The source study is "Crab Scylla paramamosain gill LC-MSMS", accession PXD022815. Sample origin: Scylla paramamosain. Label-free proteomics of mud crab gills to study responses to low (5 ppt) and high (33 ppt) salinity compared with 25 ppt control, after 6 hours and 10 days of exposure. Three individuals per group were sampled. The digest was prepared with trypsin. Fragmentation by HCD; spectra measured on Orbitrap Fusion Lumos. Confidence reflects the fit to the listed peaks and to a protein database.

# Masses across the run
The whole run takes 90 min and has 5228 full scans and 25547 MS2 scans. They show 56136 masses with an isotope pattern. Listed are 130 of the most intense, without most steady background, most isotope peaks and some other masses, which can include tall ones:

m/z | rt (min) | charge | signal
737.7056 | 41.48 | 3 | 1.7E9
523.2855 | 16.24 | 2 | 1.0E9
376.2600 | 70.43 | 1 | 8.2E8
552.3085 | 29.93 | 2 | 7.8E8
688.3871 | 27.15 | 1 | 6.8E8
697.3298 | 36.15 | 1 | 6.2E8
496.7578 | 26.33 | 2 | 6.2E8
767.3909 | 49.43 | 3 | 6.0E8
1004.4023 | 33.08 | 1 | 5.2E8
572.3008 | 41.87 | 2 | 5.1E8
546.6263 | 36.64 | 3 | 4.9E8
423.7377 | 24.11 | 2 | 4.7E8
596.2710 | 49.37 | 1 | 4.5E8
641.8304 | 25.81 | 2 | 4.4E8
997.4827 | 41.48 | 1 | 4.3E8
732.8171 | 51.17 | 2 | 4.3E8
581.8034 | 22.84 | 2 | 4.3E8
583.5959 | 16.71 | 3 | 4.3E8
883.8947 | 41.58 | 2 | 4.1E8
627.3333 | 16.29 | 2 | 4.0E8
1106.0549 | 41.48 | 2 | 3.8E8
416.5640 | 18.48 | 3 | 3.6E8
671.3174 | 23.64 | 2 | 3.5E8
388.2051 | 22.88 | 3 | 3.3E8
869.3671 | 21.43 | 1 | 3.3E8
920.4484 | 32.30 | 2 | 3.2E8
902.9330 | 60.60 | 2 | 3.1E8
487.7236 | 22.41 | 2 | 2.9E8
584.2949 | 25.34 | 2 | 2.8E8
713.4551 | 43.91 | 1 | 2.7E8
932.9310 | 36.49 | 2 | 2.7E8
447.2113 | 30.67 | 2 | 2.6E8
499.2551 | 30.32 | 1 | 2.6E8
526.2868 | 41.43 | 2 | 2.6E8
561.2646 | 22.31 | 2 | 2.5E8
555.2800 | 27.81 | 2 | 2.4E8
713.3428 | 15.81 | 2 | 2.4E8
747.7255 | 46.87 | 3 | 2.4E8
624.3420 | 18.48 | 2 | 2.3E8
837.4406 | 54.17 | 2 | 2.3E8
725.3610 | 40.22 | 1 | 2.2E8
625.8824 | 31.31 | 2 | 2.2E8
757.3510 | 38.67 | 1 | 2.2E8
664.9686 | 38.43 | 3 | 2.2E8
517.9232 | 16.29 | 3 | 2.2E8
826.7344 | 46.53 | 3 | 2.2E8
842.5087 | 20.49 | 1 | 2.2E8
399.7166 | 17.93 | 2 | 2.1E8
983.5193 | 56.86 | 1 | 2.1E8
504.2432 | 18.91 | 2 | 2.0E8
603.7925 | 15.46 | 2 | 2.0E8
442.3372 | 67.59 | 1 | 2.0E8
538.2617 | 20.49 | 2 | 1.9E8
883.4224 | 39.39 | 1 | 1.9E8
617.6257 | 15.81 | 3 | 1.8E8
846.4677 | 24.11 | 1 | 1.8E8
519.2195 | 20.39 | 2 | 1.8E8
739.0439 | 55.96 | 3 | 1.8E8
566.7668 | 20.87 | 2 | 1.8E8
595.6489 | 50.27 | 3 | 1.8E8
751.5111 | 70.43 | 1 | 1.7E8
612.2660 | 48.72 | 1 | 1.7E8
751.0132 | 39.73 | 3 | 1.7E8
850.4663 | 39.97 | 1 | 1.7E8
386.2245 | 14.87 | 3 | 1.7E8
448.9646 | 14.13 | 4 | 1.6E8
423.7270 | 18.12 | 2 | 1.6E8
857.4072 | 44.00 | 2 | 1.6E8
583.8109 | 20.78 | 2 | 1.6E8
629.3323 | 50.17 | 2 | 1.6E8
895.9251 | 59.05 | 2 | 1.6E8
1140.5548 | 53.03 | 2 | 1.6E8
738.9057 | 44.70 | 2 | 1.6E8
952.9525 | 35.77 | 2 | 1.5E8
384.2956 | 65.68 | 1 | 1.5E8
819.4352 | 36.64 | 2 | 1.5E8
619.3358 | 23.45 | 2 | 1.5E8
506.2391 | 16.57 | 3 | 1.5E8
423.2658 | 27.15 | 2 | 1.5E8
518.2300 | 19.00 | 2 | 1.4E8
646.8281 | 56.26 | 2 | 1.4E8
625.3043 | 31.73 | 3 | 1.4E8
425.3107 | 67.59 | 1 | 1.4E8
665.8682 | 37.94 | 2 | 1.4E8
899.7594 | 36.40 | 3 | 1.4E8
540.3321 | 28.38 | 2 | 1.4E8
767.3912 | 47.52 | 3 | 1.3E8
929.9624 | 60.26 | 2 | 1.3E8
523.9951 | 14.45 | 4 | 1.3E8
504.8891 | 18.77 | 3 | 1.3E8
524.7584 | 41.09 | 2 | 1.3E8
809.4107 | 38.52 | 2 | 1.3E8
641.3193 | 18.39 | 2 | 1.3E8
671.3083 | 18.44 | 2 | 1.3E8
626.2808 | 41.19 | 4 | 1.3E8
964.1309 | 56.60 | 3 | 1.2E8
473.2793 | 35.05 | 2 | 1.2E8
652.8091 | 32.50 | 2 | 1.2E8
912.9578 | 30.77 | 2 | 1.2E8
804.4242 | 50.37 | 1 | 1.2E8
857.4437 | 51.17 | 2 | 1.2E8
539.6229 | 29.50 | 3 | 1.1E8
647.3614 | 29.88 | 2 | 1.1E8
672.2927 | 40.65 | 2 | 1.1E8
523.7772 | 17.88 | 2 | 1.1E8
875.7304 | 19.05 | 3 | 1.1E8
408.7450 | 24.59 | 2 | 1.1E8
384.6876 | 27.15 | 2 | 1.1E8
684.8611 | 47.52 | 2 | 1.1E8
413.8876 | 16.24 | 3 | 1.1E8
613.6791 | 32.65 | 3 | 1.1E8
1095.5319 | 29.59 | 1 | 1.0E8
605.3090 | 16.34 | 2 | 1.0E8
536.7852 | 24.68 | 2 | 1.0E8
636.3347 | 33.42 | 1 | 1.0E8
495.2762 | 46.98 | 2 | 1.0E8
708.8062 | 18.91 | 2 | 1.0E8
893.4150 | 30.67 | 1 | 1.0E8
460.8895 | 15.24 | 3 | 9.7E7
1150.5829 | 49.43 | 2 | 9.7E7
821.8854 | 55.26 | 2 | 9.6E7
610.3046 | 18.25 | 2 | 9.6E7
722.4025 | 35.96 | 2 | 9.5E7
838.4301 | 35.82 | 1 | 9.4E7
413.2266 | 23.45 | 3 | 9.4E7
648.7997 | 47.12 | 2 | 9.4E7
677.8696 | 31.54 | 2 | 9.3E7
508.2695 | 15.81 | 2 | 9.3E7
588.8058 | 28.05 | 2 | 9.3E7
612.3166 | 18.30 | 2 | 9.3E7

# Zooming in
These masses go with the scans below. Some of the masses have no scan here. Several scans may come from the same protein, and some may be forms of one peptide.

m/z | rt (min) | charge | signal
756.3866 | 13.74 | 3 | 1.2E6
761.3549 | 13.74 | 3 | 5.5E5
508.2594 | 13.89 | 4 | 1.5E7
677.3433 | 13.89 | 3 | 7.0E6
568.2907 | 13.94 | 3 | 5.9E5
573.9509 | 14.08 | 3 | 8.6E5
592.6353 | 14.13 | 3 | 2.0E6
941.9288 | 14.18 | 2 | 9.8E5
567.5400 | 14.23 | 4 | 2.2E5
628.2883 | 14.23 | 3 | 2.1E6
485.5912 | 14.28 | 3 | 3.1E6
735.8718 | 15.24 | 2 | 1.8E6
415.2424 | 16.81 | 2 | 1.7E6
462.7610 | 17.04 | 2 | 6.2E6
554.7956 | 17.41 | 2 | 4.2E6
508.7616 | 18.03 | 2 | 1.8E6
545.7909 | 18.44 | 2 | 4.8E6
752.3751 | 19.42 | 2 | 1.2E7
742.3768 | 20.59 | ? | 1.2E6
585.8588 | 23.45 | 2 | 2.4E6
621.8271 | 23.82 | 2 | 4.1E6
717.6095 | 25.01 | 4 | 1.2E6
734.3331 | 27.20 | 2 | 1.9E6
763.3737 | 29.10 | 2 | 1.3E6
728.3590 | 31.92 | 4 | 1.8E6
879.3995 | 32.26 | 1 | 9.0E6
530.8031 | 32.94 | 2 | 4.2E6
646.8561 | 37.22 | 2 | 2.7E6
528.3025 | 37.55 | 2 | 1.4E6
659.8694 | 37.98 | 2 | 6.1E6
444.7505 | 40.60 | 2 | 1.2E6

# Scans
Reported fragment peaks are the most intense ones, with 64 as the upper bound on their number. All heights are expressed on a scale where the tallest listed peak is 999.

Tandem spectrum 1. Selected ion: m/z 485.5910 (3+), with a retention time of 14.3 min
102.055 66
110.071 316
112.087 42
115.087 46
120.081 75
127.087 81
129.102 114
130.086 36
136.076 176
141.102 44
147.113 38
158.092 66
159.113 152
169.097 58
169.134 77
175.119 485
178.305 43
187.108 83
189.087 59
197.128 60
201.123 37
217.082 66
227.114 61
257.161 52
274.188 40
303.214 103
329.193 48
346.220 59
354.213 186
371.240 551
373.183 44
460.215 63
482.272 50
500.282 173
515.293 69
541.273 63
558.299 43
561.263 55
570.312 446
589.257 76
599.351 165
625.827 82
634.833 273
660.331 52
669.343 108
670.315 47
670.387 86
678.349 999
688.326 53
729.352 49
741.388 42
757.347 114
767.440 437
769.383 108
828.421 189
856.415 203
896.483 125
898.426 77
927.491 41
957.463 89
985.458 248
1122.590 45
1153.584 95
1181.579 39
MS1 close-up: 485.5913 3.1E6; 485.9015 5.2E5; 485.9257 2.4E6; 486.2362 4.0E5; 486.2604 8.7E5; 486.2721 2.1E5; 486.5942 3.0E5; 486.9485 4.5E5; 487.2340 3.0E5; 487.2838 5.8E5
What it could be:
  VSESREPAVEPVR (confidence 99%)
Source protein: Calponin-homology (CH) domain-containing protein (O3P69_019218, A0AAW0SWZ8)
Peak annotations:
102.055  immonium E
112.087  immonium R-NH3
158.092  y1-NH3
159.113  a2
169.097  b2-H2O
169.134  internal-PV-CO
175.119  y1
187.108  b2
189.087  internal-SE-CO
197.128  internal-PV
217.082  internal-SE
257.161  y2-NH3
274.188  y2
354.213  y3-NH3
371.240  y3
373.183  internal-ESR
460.215  internal-SESR
482.272  y4-H2O
500.282  y4
541.273  b5-H2O
570.312  y10++
599.351  y5
625.827  y11-H2O++
634.833  y11++
660.331  a6
669.343  y12-H2O++
670.315  b6-H2O
670.387  y6
678.349  y12++
688.326  b6
767.440  y7
828.421  a8
856.415  b8
896.483  y8
1122.590  y10-NH3
1153.584  a11
1181.579  b11

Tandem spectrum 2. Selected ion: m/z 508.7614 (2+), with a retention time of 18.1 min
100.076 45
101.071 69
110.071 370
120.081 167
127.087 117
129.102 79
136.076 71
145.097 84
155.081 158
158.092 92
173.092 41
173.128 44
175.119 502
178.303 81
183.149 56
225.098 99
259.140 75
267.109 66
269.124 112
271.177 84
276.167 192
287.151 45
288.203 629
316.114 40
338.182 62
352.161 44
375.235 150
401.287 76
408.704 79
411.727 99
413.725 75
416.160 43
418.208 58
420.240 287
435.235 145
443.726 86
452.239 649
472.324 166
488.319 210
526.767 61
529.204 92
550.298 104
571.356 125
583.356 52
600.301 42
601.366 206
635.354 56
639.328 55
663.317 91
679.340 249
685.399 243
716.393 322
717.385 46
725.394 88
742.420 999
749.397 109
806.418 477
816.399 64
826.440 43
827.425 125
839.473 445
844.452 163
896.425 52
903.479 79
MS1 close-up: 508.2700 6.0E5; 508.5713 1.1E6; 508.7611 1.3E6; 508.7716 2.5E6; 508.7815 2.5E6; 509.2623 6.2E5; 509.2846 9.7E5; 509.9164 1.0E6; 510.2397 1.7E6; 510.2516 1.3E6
What it could be:
  LSHEFDLR (confidence 99%)
Source protein: Calponin-homology (CH) domain-containing protein (O3P69_019218, A0AAW0SWZ8)
Peak annotations:
110.071  immonium H
120.081  immonium F
158.092  y1-NH3
173.128  a2
175.119  y1
271.177  y2-NH3
288.203  y2
338.182  b3
408.704  y6++
529.204  internal-HEFD
550.298  y4
679.340  y5
816.399  y6
Looks chimeric with: ATQDEALLR (2+), giving b2 173.092, y3 401.287, y4 472.324, y5 601.366, y6 716.393, y7 844.452

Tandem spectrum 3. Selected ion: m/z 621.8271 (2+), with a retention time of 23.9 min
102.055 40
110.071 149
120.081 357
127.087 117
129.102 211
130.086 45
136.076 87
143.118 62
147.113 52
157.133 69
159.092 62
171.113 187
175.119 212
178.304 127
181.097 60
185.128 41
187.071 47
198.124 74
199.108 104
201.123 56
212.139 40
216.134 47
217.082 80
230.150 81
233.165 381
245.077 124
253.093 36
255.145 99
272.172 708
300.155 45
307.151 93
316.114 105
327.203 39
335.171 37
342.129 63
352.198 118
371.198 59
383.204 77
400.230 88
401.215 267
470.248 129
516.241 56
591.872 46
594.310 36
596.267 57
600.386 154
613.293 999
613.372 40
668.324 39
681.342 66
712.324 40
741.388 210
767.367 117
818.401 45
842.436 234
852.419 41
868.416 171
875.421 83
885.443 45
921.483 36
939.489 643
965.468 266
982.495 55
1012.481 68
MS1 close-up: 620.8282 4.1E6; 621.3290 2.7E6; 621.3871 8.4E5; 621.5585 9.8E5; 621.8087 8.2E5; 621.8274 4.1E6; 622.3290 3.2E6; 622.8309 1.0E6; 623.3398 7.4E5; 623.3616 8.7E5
What it could be: none found

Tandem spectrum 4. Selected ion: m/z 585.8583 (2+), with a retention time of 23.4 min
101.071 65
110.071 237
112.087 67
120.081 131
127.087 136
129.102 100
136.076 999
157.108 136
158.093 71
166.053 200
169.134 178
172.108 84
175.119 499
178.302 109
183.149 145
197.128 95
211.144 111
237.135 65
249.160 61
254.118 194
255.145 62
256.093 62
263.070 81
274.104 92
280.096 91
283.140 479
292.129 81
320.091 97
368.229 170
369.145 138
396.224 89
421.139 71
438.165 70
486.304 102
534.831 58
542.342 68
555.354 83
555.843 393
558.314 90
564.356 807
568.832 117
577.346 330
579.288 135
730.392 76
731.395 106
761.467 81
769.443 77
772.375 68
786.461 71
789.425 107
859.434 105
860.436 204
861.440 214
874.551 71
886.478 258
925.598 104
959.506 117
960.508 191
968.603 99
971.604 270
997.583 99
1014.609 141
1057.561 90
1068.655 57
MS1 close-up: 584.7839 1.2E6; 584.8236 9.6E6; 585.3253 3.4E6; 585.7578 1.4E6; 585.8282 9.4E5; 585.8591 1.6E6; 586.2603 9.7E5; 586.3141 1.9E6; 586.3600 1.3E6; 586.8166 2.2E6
What it could be: unidentified

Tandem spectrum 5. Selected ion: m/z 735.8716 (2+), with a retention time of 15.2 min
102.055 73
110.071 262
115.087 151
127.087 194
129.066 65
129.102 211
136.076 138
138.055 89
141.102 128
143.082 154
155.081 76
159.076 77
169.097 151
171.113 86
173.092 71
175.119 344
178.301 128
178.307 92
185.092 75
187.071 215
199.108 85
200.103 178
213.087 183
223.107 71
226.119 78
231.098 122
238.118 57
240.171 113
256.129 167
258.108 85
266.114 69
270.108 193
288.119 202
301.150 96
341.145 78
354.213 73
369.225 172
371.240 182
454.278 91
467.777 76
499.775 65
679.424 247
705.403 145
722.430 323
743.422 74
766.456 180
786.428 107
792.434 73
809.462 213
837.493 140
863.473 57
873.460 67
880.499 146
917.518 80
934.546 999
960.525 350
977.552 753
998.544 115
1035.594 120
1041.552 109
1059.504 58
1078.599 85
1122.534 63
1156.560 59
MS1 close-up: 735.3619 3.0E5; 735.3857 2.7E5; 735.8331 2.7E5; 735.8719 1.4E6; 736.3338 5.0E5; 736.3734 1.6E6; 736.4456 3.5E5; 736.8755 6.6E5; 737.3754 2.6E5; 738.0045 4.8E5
What it could be:
  AAGETPASPK[+43.0058]M[+15.9949]PVR (confidence 35%)
  something else (confidence 65%)
Source protein: Calponin-homology (CH) domain-containing protein (O3P69_019218, A0AAW0SWZ8), if the peptide is right
Peak annotations:
102.055  immonium E
115.087  a2
143.082  b2
175.119  y1
200.103  b3
354.213  y3-NH3
371.240  y3
454.278  y4-CH4SO
722.430  y6-CH4SO
786.428  y6
809.462  y7-CH4SO
873.460  y7
880.499  y8-CH4SO
977.552  y9-CH4SO
1041.552  y9
1078.599  y10-CH4SO

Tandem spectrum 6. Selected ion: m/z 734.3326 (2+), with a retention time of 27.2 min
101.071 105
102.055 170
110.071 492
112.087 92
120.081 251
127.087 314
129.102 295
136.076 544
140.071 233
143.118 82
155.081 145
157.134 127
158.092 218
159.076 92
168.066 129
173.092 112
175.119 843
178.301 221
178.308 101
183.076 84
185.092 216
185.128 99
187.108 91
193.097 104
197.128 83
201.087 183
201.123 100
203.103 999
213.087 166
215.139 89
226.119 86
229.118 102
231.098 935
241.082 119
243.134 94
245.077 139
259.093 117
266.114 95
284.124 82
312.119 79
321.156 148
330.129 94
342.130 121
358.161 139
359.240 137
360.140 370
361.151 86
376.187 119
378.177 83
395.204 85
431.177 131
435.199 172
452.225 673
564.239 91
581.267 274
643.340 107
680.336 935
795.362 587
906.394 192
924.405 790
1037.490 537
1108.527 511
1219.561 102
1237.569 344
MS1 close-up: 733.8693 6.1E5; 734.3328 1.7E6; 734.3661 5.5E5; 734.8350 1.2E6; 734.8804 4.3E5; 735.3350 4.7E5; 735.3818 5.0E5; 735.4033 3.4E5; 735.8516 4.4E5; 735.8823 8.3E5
What it could be:
  TEEALEDVEGGYR (confidence 99%)
Source protein: Calponin-homology (CH) domain-containing protein (O3P69_019218, A0AAW0SWZ8)
Peak annotations:
102.055  immonium E
112.087  immonium R-NH3
136.076  immonium Y
157.134  internal-AL-CO
158.092  y1-NH3
173.092  internal-EA-CO
175.119  y1
183.076  internal-EA-H2O
185.128  internal-AL
201.087  internal-EA
201.123  internal-VE-CO
203.103  a2
213.087  b2-H2O
215.139  internal-LE-CO
229.118  internal-VE
231.098  b2
241.082  internal-EE-H2O
243.134  internal-LE
245.077  internal-ED
259.093  internal-EE
312.119  internal-EEA-H2O
321.156  y2-NH3
330.129  internal-EEA
342.130  b3-H2O
358.161  internal-LED
360.140  b3
378.177  y3-NH3
395.204  y3
431.177  b4
435.199  y4-NH3
452.225  y4
564.239  y5-NH3
581.267  y5
680.336  y6
795.362  y7
906.394  y8-H2O
924.405  y8
1037.490  y9
1108.527  y10
1219.561  y11-H2O
1237.569  y11

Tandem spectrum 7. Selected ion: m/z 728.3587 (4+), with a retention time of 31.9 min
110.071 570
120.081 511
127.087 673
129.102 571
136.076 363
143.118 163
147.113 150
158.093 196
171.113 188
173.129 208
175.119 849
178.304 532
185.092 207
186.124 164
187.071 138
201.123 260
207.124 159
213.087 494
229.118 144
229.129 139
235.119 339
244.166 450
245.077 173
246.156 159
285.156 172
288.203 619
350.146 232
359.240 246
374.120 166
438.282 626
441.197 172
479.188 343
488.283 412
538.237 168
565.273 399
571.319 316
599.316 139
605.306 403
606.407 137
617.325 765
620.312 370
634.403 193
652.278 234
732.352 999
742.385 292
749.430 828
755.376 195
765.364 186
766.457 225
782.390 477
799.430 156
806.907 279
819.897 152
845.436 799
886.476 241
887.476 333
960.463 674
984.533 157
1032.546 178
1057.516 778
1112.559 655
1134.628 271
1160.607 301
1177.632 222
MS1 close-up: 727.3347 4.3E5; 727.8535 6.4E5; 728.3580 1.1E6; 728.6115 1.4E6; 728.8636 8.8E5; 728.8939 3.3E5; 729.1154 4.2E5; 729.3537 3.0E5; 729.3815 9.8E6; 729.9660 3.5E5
What it could be: no confident match

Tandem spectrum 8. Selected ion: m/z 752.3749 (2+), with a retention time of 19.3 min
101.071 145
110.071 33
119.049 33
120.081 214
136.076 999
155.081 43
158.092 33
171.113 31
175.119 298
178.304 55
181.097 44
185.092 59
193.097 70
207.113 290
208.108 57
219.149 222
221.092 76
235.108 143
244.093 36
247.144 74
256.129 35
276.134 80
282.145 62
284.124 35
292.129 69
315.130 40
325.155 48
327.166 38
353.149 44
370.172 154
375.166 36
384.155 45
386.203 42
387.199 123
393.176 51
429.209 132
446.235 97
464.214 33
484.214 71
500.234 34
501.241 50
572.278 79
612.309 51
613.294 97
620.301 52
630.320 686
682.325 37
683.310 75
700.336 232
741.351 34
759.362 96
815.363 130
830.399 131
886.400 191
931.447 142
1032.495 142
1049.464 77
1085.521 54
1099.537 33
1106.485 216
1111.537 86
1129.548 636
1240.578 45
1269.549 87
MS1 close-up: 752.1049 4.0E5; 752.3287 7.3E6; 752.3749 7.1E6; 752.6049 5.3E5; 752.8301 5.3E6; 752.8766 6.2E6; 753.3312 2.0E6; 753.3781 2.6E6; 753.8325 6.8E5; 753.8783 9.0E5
What it could be:
  VFQPTTAEPSPSSR (confidence 99%)
Source protein: Calponin-homology (CH) domain-containing protein (O3P69_019218, A0AAW0SWZ8)
Peak annotations:
101.071  immonium Q
120.081  immonium F
158.092  y1-NH3
175.119  y1
185.092  internal-PS
219.149  a2
247.144  b2
276.134  internal-FQ
282.145  internal-PSP
327.166  internal-QPT
429.209  y4-NH3
446.235  y4
500.234  internal-PTTAE
612.309  y6-H2O
613.294  y6-NH3
620.301  y12-H2O++
630.320  y6
741.351  y7-H2O
759.362  y7
830.399  y8
931.447  y9
1032.495  y10
1111.537  y11-H2O
1129.548  y11
1240.578  y12-NH3

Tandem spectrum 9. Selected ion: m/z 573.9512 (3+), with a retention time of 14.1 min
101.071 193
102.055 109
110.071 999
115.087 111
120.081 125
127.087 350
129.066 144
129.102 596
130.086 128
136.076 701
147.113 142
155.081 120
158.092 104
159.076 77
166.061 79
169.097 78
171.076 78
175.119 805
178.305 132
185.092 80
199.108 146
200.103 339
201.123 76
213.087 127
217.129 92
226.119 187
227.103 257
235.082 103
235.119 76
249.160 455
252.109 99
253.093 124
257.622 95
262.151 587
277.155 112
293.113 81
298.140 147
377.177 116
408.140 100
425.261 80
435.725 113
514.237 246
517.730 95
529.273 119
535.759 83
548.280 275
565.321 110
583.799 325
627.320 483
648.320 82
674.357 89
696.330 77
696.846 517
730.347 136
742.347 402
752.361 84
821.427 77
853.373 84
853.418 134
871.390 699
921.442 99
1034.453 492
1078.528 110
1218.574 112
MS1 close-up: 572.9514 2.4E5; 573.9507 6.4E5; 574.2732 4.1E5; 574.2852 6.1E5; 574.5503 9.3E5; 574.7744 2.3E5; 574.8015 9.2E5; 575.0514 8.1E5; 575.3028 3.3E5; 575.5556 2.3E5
What it could be:
  GAAQPEAPQPETRPDR (confidence 99%)
Source protein: Calponin-homology (CH) domain-containing protein (O3P69_019218, A0AAW0SWZ8)
Peak annotations:
101.071  a2
102.055  immonium E
129.066  b2
158.092  y1-NH3
175.119  y1
200.103  b3
298.140  internal-PEA
435.725  y7++
548.280  y9++
583.799  y10++
627.320  y5-NH3
648.320  y11++
696.330  internal-PETRPD
696.846  y12++
752.361  y13-NH3++
853.418  y7-NH3
1078.528  y9-NH3

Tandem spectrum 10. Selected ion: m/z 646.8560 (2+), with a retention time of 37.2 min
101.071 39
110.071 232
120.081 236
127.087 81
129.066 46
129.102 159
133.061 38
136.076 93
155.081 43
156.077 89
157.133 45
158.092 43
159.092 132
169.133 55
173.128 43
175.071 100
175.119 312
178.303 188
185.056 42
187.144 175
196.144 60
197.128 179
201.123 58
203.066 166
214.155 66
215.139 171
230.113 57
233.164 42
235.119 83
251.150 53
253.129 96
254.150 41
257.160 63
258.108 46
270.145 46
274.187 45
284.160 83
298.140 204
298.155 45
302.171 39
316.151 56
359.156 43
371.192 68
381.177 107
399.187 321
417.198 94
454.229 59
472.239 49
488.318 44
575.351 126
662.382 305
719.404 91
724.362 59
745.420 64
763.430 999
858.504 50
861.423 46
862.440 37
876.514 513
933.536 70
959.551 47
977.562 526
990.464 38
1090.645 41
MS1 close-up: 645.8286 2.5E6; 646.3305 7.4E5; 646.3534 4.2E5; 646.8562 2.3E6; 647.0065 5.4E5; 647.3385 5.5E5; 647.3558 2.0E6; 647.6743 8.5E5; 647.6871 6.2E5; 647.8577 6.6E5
What it could be:
  DSLTITSSTLVR (confidence 99%)
Source protein: Calponin-homology (CH) domain-containing protein (O3P69_019218, A0AAW0SWZ8)
Peak annotations:
158.092  y1-NH3
173.128  internal-SL-CO
175.071  a2
175.119  y1
185.056  b2-H2O
187.144  internal-LT-CO
197.128  internal-LT-H2O
201.123  internal-SL
203.066  b2
215.139  internal-LT
257.160  y2-NH3
274.187  y2
284.160  internal-SLT-H2O
298.140  b3-H2O
302.171  internal-SLT
316.151  b3
399.187  b4-H2O
417.198  b4
488.318  y4
575.351  y5
662.382  y6
745.420  y7-H2O
763.430  y7
858.504  y8-H2O
876.514  y8
959.551  y9-H2O
977.562  y9
1090.645  y10

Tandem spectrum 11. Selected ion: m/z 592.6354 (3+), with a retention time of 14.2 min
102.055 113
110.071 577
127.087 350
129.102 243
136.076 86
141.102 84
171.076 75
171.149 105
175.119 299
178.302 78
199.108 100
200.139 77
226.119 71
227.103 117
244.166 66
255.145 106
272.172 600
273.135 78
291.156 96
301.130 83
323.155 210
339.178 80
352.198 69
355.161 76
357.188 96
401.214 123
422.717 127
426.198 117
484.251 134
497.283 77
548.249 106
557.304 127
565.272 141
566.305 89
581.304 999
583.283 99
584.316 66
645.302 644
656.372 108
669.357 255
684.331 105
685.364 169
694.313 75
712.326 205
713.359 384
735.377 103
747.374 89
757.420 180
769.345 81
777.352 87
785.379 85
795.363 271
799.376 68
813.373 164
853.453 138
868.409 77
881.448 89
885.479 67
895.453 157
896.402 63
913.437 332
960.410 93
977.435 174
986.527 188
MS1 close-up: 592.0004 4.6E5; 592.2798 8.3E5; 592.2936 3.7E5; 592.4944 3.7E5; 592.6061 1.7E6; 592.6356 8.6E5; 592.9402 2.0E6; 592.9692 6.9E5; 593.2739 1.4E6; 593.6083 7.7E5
What it could be:
  RTPAASEPAPEPQEAPK (confidence 90%)
Source protein: Calponin-homology (CH) domain-containing protein (O3P69_019218, A0AAW0SWZ8)
Peak annotations:
102.055  immonium E
129.102  y1-H2O
244.166  y2
497.283  b5
566.305  b6-H2O
584.316  b6
669.357  y6
685.364  a7
713.359  b7
853.453  a9
881.448  b9
895.453  y8

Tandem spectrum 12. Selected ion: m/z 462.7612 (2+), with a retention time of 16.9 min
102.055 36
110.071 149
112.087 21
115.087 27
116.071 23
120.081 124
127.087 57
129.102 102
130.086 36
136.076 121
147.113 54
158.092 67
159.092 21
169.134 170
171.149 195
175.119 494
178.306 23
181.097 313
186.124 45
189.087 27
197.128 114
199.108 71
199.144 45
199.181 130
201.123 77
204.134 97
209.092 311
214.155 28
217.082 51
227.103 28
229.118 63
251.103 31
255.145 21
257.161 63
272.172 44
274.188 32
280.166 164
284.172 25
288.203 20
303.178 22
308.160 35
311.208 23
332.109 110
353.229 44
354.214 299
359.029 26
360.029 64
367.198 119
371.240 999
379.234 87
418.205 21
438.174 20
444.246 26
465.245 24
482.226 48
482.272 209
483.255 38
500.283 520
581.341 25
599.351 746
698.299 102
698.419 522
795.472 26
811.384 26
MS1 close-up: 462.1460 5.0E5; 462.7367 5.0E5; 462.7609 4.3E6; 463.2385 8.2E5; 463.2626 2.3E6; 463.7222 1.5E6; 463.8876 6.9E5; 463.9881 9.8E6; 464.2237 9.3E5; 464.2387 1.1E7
What it could be:
  EPVVEPVR (confidence 99%)
Source protein: Calponin-homology (CH) domain-containing protein (O3P69_019218, A0AAW0SWZ8)
Peak annotations:
102.055  a1
112.087  immonium R-NH3
158.092  y1-NH3
169.134  internal-PV-CO
171.149  internal-VV-CO
175.119  y1
197.128  internal-PV
199.108  a2
199.144  internal-VV
201.123  internal-VE-CO
209.092  b2-H2O
227.103  b2
229.118  internal-VE
257.161  y2-NH3
274.188  y2
308.160  b3-H2O
353.229  y3-H2O
354.214  y3-NH3
371.240  y3
482.272  y4-H2O
483.255  y4-NH3
500.283  y4
581.341  y5-H2O
599.351  y5
698.419  y6
795.472  y7
Looks chimeric with: LLSEDYGK (2+), giving y1 147.113, y2 204.134, y3 367.198, y4 482.226, y6 698.299, y7 811.384

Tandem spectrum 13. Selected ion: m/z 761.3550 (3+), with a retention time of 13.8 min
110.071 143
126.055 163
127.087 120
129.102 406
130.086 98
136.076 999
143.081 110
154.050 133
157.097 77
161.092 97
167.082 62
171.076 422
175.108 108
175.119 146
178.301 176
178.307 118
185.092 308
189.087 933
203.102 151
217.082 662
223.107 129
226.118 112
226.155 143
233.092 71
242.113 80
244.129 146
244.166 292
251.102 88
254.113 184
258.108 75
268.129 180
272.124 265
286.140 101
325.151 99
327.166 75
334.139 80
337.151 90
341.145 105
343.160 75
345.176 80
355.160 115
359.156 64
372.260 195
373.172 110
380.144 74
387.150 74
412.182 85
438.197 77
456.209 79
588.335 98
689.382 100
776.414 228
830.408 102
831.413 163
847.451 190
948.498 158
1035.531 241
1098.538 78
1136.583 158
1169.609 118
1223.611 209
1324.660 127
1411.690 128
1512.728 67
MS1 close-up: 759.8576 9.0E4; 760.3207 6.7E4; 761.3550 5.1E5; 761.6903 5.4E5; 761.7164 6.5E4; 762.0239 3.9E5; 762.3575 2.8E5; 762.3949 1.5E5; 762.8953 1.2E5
What it could be:
  SEYSTTTTSTSTSTASTTDKPK (confidence 99%)
Source protein: Calponin-homology (CH) domain-containing protein (O3P69_019218, A0AAW0SWZ8)
Peak annotations:
129.102  y1-H2O
130.086  y1-NH3
136.076  immonium Y
175.108  internal-TT-CO
185.092  internal-TT-H2O
189.087  a2
203.102  internal-TT
217.082  b2
223.107  internal-YS-CO
226.155  y2-H2O
233.092  internal-YS-H2O
244.129  internal-DK
244.166  y2
251.102  internal-YS
327.166  internal-TDK-H2O
345.176  internal-TDK
372.260  y3
380.144  b3
588.335  y5
689.382  y6
776.414  y7
847.451  y8
948.498  y9
1035.531  y10
1136.583  y11
1223.611  y12
1324.660  y13
1411.690  y14
1512.728  y15

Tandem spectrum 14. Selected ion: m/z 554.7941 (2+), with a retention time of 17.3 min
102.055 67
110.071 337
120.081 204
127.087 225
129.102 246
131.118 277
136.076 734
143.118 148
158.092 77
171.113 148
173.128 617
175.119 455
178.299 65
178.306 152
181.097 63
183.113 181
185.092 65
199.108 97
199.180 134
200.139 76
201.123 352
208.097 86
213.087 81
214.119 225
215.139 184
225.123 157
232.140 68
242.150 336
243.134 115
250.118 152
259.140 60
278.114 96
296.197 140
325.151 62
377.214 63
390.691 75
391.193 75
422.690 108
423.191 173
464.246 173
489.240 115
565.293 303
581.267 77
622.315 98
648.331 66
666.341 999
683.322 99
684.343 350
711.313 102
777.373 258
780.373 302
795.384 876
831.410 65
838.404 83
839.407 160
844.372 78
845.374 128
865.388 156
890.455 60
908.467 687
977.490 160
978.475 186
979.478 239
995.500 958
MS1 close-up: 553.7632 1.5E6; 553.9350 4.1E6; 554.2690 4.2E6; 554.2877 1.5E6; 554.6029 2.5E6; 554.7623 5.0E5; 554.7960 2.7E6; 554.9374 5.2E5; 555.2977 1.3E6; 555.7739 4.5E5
What it could be:
  ISLETTSTTR (confidence 99%)
Source protein: Calponin-homology (CH) domain-containing protein (O3P69_019218, A0AAW0SWZ8)
Peak annotations:
102.055  immonium E
158.092  y1-NH3
173.128  a2
175.119  y1
183.113  b2-H2O
201.123  b2
215.139  internal-LE-CO
225.123  internal-LE-H2O
243.134  internal-LE
259.140  y2-NH3
296.197  b3-H2O
377.214  y3
464.246  y4
565.293  y5
648.331  y6-H2O
666.341  y6
777.373  y7-H2O
795.384  y7
890.455  y8-H2O
908.467  y8
977.490  y9-H2O
978.475  y9-NH3
995.500  y9

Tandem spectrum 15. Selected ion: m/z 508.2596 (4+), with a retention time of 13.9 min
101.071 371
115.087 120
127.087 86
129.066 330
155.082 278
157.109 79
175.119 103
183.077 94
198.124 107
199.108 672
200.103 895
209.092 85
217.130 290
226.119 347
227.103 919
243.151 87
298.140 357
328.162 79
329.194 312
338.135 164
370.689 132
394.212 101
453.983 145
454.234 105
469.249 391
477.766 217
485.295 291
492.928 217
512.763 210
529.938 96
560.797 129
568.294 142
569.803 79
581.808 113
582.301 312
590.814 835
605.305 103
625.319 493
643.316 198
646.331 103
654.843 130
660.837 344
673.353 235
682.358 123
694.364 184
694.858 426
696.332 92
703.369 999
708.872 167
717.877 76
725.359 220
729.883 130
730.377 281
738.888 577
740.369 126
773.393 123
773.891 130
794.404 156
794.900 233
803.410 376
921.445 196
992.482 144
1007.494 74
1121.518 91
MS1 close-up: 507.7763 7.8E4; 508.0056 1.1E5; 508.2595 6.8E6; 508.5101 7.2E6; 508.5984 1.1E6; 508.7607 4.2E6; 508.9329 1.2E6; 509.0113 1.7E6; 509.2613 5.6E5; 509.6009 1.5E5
Compared with scan 9, the neutral mass is about 310.18 Da heavier. Shared peaks include scan 9's b2, b3 and y1. Shifted by that mass, divided by the ion's charge: scan 9's y7++ to 590.814 (y10++ here), y9++ to 703.369 (y12++ here), y10++ to 738.888 (y13++ here), y11++ to 803.410 (y14++ here).
What it could be:
  GAAQPEAPQPETRPDRPGR (confidence 99%)
Source protein: Calponin-homology (CH) domain-containing protein (O3P69_019218, A0AAW0SWZ8)
Peak annotations:
101.071  a2
127.087  internal-PG-CO
129.066  b2
155.082  internal-PG
157.109  y1-H2O
175.119  y1
198.124  internal-QP-CO
199.108  internal-PE-CO
200.103  b3
209.092  internal-PE-H2O
226.119  internal-QP
227.103  internal-PE
243.151  y4++
298.140  internal-PEA
328.162  b4
329.194  y3
394.212  y10+++
469.249  y12+++
477.766  y8++
485.295  y4
492.928  y13+++
568.294  y15+++
581.808  y10-H2O++
590.814  y10++
646.331  y11-NH3++
654.843  y11++
694.364  y12-H2O++
694.858  y12-NH3++
696.332  internal-PETRPD
703.369  y12++
729.883  y13-H2O++
730.377  y13-NH3++
738.888  y13++
794.404  y14-H2O++
794.900  y14-NH3++
803.410  y14++

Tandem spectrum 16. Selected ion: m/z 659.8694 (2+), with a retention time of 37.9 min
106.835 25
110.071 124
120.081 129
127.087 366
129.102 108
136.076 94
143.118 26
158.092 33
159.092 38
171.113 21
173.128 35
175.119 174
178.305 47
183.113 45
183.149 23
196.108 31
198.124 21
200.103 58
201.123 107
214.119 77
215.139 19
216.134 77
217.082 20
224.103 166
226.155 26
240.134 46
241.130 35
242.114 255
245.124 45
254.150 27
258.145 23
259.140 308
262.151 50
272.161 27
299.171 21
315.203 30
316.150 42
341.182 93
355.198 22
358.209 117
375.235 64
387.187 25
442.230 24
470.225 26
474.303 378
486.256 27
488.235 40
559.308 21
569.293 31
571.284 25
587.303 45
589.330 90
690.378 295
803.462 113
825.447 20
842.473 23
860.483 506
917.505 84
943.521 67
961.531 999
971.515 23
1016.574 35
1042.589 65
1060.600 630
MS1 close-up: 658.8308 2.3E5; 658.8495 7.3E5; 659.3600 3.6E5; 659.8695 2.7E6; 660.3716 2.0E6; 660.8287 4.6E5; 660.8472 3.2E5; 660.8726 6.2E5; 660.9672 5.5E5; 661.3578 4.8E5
What it could be:
  SK[+43.0058]VTGITDVLSR (confidence 85%)
  something else (confidence 15%)
Source protein: Calponin-homology (CH) domain-containing protein (O3P69_019218, A0AAW0SWZ8)
Peak annotations:
143.118  internal-GI-CO
158.092  y1-NH3
171.113  internal-GI
173.128  internal-VT-CO
175.119  y1
183.113  internal-VT-H2O
201.123  internal-VT
215.139  internal-IT
217.082  internal-TD
240.134  internal-VTG-H2O
241.130  b2-H2O
242.114  b2-NH3
245.124  y2-NH3
254.150  internal-TGI-H2O
258.145  internal-VTG
259.140  b2
262.151  y2
272.161  internal-TGI
316.150  internal-TDV
341.182  b3-NH3
358.209  b3
375.235  y3
387.187  internal-GITD
442.230  b4-NH3
474.303  y4
589.330  y5
690.378  y6
803.462  y7
842.473  y8-H2O
860.483  y8
943.521  y9-H2O
961.531  y9
1042.589  y10-H2O
1060.600  y10

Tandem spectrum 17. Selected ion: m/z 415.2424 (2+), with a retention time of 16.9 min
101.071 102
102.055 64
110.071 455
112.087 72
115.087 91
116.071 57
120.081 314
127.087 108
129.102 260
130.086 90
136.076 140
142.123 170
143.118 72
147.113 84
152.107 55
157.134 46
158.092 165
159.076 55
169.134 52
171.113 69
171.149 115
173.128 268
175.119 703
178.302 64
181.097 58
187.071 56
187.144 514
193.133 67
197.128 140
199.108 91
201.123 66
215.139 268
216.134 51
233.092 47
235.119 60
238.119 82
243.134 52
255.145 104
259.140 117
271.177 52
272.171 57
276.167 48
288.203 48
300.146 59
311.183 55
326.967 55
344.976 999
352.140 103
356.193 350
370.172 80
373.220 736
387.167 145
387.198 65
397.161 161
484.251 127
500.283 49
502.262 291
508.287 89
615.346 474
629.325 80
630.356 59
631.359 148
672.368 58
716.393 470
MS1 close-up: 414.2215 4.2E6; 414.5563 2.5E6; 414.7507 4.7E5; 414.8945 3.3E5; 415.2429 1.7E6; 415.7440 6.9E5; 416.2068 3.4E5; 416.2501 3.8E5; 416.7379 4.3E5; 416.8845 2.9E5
What it could be:
  ITIEPTR (confidence 99%)
Source protein: Calponin-homology (CH) domain-containing protein (O3P69_019218, A0AAW0SWZ8)
Peak annotations:
102.055  immonium E
112.087  immonium R-NH3
158.092  y1-NH3
171.113  internal-PT-CO
175.119  y1
181.097  internal-PT-H2O
187.144  a2
197.128  b2-H2O
199.108  internal-PT
215.139  b2
243.134  internal-IE
259.140  y2-NH3
276.167  y2
356.193  y3-NH3
373.220  y3
484.251  y4-H2O
502.262  y4
615.346  y5
716.393  y6

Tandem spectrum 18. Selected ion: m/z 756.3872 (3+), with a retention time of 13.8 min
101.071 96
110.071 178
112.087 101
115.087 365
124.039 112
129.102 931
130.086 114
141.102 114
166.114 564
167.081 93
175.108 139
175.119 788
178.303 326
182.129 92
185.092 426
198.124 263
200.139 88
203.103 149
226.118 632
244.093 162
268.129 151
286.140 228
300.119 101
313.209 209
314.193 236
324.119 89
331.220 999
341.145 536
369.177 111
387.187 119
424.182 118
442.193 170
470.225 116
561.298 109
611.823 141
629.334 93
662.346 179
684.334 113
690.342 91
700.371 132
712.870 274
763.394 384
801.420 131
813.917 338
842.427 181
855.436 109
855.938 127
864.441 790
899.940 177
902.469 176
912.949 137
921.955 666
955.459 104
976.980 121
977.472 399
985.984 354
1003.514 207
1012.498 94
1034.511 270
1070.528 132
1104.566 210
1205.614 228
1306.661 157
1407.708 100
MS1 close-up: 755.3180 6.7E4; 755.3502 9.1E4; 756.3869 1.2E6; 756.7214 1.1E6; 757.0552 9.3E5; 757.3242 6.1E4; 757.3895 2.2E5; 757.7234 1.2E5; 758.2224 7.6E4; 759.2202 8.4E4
What it could be:
  KAPQDTTTTTTTTTTATVDRR (confidence 99%)
Source protein: Calponin-homology (CH) domain-containing protein (O3P69_019218, A0AAW0SWZ8)
Peak annotations:
101.071  immonium Q
112.087  immonium R-NH3
166.114  y2++
175.108  internal-TT-CO
175.119  y1
182.129  b2-H2O
185.092  internal-TT-H2O
198.124  internal-PQ-CO
200.139  b2
203.103  internal-TT
226.118  internal-PQ
244.093  internal-QD
313.209  y2-H2O
314.193  y2-NH3
331.220  y2
341.145  internal-PQD
387.187  internal-ATVD
442.193  internal-PQDT
561.298  y10++
611.823  y11++
629.334  y5-NH3
662.346  y12++
700.371  y6-NH3
712.870  y13++
763.394  y14++
801.420  y7-NH3
813.917  y15++
855.436  y16-H2O++
855.938  y16-H2O++ 13C
864.441  y16++
902.469  y8-NH3
912.949  y17-H2O++
921.955  y17++
976.980  y18-H2O++
977.472  y18-NH3++
985.984  y18++
1003.514  y9-NH3
1034.511  y19++
1104.566  y10-NH3
1205.614  y11-NH3
1306.661  y12-NH3
1407.708  y13-NH3

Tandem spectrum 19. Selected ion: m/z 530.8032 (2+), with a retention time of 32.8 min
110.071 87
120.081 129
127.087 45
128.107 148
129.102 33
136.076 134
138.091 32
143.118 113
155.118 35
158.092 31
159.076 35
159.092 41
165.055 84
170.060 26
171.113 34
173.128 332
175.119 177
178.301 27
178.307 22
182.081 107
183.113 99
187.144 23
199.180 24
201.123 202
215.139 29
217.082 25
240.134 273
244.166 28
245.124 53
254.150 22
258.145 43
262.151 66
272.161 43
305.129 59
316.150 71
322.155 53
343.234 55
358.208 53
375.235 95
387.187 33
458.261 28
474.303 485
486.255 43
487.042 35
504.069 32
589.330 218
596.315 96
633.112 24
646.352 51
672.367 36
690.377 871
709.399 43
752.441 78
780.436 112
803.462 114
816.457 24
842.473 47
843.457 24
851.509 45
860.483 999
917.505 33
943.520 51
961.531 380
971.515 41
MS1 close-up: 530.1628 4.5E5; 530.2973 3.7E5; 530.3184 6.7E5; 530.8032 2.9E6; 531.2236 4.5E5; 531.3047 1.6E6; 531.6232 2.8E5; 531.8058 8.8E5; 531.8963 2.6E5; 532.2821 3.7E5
Compared with scan 16, this peptide measures about 258.13 Da lighter. Recurring here: that scan's y2, y3, y4, y5, y6, y7, y8 and y9.
What it could be:
  VTGITDVLSR (confidence 99%)
Source protein: Calponin-homology (CH) domain-containing protein (O3P69_019218, A0AAW0SWZ8)
Peak annotations:
143.118  internal-GI-CO
158.092  y1-NH3
159.076  internal-TG
171.113  internal-GI
173.128  a2
175.119  y1
183.113  b2-H2O
187.144  internal-IT-CO
201.123  b2
215.139  internal-IT
217.082  internal-TD
240.134  b3-H2O
245.124  y2-NH3
254.150  internal-TGI-H2O
258.145  b3
262.151  y2
272.161  internal-TGI
316.150  internal-TDV
358.208  y3-NH3
375.235  y3
387.187  internal-GITD
474.303  y4
589.330  y5
672.367  y6-H2O
690.377  y6
803.462  y7
842.473  y8-H2O
843.457  y8-NH3
860.483  y8
943.520  y9-H2O
961.531  y9

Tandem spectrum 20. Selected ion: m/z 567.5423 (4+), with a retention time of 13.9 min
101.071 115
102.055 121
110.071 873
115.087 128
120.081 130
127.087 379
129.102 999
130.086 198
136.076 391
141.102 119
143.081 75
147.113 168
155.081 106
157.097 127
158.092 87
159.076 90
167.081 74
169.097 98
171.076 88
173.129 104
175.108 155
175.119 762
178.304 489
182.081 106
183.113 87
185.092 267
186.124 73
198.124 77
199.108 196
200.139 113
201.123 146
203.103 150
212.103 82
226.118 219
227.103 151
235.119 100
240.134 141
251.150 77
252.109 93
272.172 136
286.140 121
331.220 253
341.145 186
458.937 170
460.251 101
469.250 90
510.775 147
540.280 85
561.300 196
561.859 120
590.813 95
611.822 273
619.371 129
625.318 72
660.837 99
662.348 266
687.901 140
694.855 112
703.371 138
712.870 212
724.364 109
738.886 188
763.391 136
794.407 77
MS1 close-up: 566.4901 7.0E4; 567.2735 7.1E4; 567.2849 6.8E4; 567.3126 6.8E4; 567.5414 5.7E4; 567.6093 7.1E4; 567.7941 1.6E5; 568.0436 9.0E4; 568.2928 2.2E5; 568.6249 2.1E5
Same neutral mass as scan 18, at another charge and at about the same time. Recurring here: scan 18's b2, y1, y2, y10++, y11++, y12++, y13++ and y14++.
What it could be:
  KAPQDTTTTTTTTTTATVDRR (confidence 99%)
Source protein: Calponin-homology (CH) domain-containing protein (O3P69_019218, A0AAW0SWZ8)
Peak annotations:
101.071  immonium Q
158.092  y1-NH3
175.119  y1
183.113  b2-NH3
200.139  b2
331.220  y2
341.145  internal-PQD
460.251  y8++
510.775  y9++
540.280  b5
561.300  y10++
611.822  y11++
662.348  y12++
712.870  y13++
724.364  b7-H2O
763.391  y14++

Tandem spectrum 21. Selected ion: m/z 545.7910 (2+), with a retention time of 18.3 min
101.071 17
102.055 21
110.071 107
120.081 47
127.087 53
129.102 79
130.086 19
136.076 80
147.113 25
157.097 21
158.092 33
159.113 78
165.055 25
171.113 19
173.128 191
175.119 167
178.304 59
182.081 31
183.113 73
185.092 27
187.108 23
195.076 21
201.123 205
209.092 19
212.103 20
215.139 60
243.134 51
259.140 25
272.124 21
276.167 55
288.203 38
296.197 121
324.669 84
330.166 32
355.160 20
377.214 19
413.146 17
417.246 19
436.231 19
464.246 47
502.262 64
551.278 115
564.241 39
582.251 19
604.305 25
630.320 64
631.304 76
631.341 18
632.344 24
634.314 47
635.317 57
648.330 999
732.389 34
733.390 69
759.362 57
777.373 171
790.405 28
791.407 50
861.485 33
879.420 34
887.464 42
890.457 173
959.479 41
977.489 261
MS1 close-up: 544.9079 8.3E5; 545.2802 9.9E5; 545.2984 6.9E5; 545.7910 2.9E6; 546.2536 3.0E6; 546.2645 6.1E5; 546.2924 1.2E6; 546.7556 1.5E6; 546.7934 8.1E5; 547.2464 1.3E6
What it could be:
  ISLEPSSTTR (confidence 99%)
Source protein: Calponin-homology (CH) domain-containing protein (O3P69_019218, A0AAW0SWZ8)
Peak annotations:
102.055  immonium E
157.097  internal-PS-CO
158.092  y1-NH3
173.128  a2
175.119  y1
183.113  b2-H2O
185.092  internal-PS
201.123  b2
215.139  internal-LE-CO
243.134  internal-LE
259.140  y2-NH3
272.124  internal-PSS
276.167  y2
296.197  b3-H2O
324.669  y6++
330.166  internal-SLE
377.214  y3
464.246  y4
551.278  y5
630.320  y6-H2O
631.304  y6-NH3
648.330  y6
759.362  y7-H2O
777.373  y7
890.457  y8
959.479  y9-H2O
977.489  y9

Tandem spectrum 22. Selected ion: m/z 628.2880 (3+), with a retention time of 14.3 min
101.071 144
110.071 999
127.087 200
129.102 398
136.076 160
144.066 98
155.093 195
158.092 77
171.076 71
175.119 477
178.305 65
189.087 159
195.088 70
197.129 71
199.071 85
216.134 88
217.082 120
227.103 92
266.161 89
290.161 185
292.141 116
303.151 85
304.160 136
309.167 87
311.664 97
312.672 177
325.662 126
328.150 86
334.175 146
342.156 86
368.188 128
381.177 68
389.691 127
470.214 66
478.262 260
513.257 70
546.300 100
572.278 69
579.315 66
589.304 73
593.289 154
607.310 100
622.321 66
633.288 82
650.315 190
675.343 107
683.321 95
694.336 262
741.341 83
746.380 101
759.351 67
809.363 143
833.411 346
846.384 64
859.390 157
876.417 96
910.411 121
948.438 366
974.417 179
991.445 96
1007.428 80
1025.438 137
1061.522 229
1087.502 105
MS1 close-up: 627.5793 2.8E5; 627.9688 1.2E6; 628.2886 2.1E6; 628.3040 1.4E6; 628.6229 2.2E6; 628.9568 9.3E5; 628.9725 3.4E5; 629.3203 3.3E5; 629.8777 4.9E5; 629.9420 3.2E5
What it could be:
  DTSKPETVDTDTDTTTR (confidence 99%)
Source protein: Calponin-homology (CH) domain-containing protein (O3P69_019218, A0AAW0SWZ8)
Peak annotations:
158.092  y1-NH3
175.119  y1
189.087  a2
199.071  b2-H2O
217.082  b2
328.150  internal-PET
478.262  y4
593.289  y5
694.336  y6
741.341  b7-H2O
759.351  b7
809.363  y7
910.411  y8
1007.428  y9-H2O
1025.438  y9

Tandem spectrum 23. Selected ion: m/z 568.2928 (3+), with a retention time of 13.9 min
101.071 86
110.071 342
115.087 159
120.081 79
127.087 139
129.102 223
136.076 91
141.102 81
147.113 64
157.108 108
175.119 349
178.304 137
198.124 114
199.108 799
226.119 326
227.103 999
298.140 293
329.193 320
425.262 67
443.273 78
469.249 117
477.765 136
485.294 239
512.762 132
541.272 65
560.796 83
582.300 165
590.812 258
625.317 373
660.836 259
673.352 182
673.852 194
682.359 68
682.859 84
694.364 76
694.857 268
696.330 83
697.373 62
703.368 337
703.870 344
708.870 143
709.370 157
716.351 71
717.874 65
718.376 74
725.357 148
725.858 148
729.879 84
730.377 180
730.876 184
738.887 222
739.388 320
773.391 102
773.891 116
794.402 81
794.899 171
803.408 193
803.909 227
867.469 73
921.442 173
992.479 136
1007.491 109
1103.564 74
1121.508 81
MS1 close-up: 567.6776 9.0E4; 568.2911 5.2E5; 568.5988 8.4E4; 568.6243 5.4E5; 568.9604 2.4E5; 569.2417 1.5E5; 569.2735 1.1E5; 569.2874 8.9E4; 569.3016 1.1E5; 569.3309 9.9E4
Against scan 15, the neutral mass is about 327.15 Da lighter. The peaks in common include that scan's y1, y3, y4, y8++, y10++, y12++, y13++ and y14++.
What it could be:
  PEAPQPETRPDRPGR (confidence 99%)
Source protein: Calponin-homology (CH) domain-containing protein (O3P69_019218, A0AAW0SWZ8)
Peak annotations:
101.071  immonium Q
157.108  y1-H2O
175.119  y1
198.124  internal-PQ-CO
199.108  a2
226.119  internal-PQ
227.103  b2
298.140  b3
329.193  y3
469.249  y8-NH3++
477.765  y8++
485.294  y4
590.812  y10++
694.364  y12-H2O++
694.857  y12-NH3++
696.330  internal-PETRPD
697.373  y6
703.368  y12++
703.870  y12++ 13C
729.879  y13-H2O++
730.377  y13-NH3++
730.876  y13-NH3++ 13C
738.887  y13++
739.388  y13++ 13C
794.402  y14-H2O++
794.899  y14-NH3++
803.408  y14++
803.909  y14++ 13C

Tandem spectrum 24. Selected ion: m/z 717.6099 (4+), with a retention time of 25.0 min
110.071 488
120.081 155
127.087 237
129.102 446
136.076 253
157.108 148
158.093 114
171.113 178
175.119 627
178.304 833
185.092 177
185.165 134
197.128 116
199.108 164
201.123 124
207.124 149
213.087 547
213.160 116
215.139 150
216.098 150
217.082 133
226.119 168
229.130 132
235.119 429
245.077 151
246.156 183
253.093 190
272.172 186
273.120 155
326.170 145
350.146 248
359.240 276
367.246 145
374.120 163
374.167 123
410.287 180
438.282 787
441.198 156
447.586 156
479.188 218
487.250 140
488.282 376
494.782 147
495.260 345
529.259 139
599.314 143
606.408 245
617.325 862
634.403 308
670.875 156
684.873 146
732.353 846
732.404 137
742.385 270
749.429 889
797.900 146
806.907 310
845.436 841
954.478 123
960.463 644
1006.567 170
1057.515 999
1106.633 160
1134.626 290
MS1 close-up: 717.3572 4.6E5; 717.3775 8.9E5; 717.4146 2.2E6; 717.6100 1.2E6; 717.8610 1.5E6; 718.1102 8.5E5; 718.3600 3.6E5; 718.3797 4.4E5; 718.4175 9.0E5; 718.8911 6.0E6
What it could be:
  RPLAPVDKEQPHDEPTPDLDEEIAR (confidence 99%)
Source protein: Calponin-homology (CH) domain-containing protein (O3P69_019218, A0AAW0SWZ8)
Peak annotations:
110.071  immonium H
157.108  y1-H2O
158.093  y1-NH3
171.113  internal-PT-CO
175.119  y1
185.092  internal-PD-CO
197.128  internal-PV
199.108  internal-PT
207.124  internal-PH-CO
213.087  internal-PD
217.082  internal-DE-CO
226.119  internal-QP
229.130  y2-NH3
235.119  internal-PH
245.077  internal-DE
246.156  y2
253.093  internal-HD
326.170  internal-PDL
350.146  internal-PHD
359.240  y3
367.246  b3
374.120  internal-DEE
410.287  a4
438.282  b4
441.198  internal-PDLD
479.188  internal-PHDE
488.282  y4
494.782  b9-H2O++
495.260  b13+++
529.259  y9++
599.314  y5-H2O
606.408  a6
617.325  y5
634.403  b6
684.873  b12++
732.353  y6
732.404  b7-NH3
742.385  b13++
749.429  b7
797.900  b14-H2O++
806.907  b14++
845.436  y7
954.478  b17++
960.463  y8
1006.567  b9
1057.515  y9
1106.633  a10
1134.626  b10

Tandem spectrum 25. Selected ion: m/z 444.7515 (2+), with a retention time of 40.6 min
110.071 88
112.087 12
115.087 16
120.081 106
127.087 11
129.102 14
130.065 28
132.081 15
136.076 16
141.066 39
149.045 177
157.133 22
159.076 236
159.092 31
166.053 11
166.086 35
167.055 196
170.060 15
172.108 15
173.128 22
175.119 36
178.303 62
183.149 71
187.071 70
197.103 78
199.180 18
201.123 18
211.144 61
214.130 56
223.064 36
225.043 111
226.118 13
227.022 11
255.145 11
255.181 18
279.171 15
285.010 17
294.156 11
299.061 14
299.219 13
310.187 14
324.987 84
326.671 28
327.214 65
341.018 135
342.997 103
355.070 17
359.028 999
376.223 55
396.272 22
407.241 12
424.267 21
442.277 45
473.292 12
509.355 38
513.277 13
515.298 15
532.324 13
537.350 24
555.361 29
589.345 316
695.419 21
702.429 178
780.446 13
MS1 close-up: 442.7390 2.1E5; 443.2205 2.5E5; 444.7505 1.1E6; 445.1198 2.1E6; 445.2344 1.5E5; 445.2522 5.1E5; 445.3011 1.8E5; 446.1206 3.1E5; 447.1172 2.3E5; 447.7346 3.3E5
What it could be:
  DALGRPLF (confidence 99%)
Source protein: Calponin-homology (CH) domain-containing protein (O3P69_019218, A0AAW0SWZ8)
Peak annotations:
112.087  immonium R-NH3
120.081  immonium F
159.076  a2
166.086  y1
187.071  b2
279.171  y2
327.214  internal-LGR
376.223  y3
424.267  internal-LGRP
513.277  b5
515.298  y4-NH3
532.324  y4
589.345  y5
702.429  y6

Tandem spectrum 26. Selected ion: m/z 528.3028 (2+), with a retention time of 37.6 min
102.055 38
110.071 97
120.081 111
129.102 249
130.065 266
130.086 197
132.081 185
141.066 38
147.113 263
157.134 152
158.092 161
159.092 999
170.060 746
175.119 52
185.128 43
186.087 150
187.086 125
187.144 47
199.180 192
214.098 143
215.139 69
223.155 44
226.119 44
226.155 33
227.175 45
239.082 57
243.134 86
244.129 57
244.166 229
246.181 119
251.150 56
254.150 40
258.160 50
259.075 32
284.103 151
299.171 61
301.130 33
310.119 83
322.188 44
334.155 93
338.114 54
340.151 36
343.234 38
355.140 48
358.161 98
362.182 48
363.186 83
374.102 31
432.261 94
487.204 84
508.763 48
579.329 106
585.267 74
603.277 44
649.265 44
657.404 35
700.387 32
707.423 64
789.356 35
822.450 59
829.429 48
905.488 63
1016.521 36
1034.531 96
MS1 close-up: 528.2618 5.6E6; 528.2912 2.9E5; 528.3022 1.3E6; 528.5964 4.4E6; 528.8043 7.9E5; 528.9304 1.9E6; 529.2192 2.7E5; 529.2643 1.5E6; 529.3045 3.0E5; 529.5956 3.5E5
What it could be:
  LLEDLEVPK (confidence 90%)
Source protein: Calponin-homology (CH) domain-containing protein (O3P69_019218, A0AAW0SWZ8)
Peak annotations:
102.055  immonium E
129.102  y1-H2O
130.086  y1-NH3
147.113  y1
199.180  a2
226.155  y2-H2O
227.175  b2
244.166  y2
343.234  y3
700.387  y6
829.429  y7
Looks chimeric with: WNAIEM[+15.9949]DKFWVK (3+), giving y2 246.181, b2 301.130, y3 432.261, y4 579.329, y5 707.423, y6 822.450

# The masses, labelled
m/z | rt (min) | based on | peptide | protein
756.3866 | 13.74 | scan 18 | KAPQDTTTTTTTTTTATVDRR | Calponin-homology (CH) domain-containing protein (A0AAW0SWZ8)
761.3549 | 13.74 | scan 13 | SEYSTTTTSTSTSTASTTDKPK | Calponin-homology (CH) domain-containing protein (A0AAW0SWZ8)
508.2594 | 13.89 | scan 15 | GAAQPEAPQPETRPDRPGR | Calponin-homology (CH) domain-containing protein (A0AAW0SWZ8)
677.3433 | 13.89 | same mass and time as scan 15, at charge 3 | GAAQPEAPQPETRPDRPGR | Calponin-homology (CH) domain-containing protein (A0AAW0SWZ8)
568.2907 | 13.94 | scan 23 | PEAPQPETRPDRPGR | Calponin-homology (CH) domain-containing protein (A0AAW0SWZ8)
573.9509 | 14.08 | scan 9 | GAAQPEAPQPETRPDR | Calponin-homology (CH) domain-containing protein (A0AAW0SWZ8)
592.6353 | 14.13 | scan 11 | RTPAASEPAPEPQEAPK | Calponin-homology (CH) domain-containing protein (A0AAW0SWZ8)
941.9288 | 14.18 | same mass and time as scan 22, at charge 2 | DTSKPETVDTDTDTTTR | Calponin-homology (CH) domain-containing protein (A0AAW0SWZ8)
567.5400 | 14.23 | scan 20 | KAPQDTTTTTTTTTTATVDRR | Calponin-homology (CH) domain-containing protein (A0AAW0SWZ8)
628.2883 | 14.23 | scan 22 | DTSKPETVDTDTDTTTR | Calponin-homology (CH) domain-containing protein (A0AAW0SWZ8)
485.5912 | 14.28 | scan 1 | VSESREPAVEPVR | Calponin-homology (CH) domain-containing protein (A0AAW0SWZ8)
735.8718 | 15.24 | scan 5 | AAGETPASPK[+43.0058]M[+15.9949]PVR (only a guess) | Calponin-homology (CH) domain-containing protein (A0AAW0SWZ8), if the peptide is right
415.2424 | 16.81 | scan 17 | ITIEPTR | Calponin-homology (CH) domain-containing protein (A0AAW0SWZ8)
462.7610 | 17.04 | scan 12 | EPVVEPVR | Calponin-homology (CH) domain-containing protein (A0AAW0SWZ8)
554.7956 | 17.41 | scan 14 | ISLETTSTTR | Calponin-homology (CH) domain-containing protein (A0AAW0SWZ8)
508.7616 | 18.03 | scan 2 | LSHEFDLR | Calponin-homology (CH) domain-containing protein (A0AAW0SWZ8)
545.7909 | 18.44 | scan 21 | ISLEPSSTTR | Calponin-homology (CH) domain-containing protein (A0AAW0SWZ8)
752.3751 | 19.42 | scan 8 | VFQPTTAEPSPSSR | Calponin-homology (CH) domain-containing protein (A0AAW0SWZ8)
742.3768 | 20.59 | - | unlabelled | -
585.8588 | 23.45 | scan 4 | unlabelled | -
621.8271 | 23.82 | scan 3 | unlabelled | -
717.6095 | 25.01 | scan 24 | RPLAPVDKEQPHDEPTPDLDEEIAR | Calponin-homology (CH) domain-containing protein (A0AAW0SWZ8)
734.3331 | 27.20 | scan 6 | TEEALEDVEGGYR | Calponin-homology (CH) domain-containing protein (A0AAW0SWZ8)
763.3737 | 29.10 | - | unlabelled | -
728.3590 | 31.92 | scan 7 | unlabelled | -
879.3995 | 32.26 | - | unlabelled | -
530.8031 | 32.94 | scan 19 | VTGITDVLSR | Calponin-homology (CH) domain-containing protein (A0AAW0SWZ8)
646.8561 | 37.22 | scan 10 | DSLTITSSTLVR | Calponin-homology (CH) domain-containing protein (A0AAW0SWZ8)
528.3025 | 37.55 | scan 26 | LLEDLEVPK | Calponin-homology (CH) domain-containing protein (A0AAW0SWZ8)
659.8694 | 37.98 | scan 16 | SK[+43.0058]VTGITDVLSR | Calponin-homology (CH) domain-containing protein (A0AAW0SWZ8)
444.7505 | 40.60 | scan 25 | DALGRPLF | Calponin-homology (CH) domain-containing protein (A0AAW0SWZ8)

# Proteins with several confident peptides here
- Scans 1, 2, 6, 8, 9, 10, 11, 12, 13, 14, 15, 16, 17, 18, 19, 20, 21, 22, 23, 24, 25 and 26: 21 peptides of Calponin-homology (CH) domain-containing protein (O3P69_019218, A0AAW0SWZ8). These scans cover residues 1383-1407, 1988-2006, 2192-2203, 2293-2301, 2410-2419, 2426-2433, 2448-2457, 2472-2484, 2504-2510, 2518-2531, 2646-2662, 2671-2678, 2685-2705, 2810-2826, 2832-2853, 2906-2913, 2922-2934 and 3010-3021 of its 3357 residues. Scan 5 may belong here too.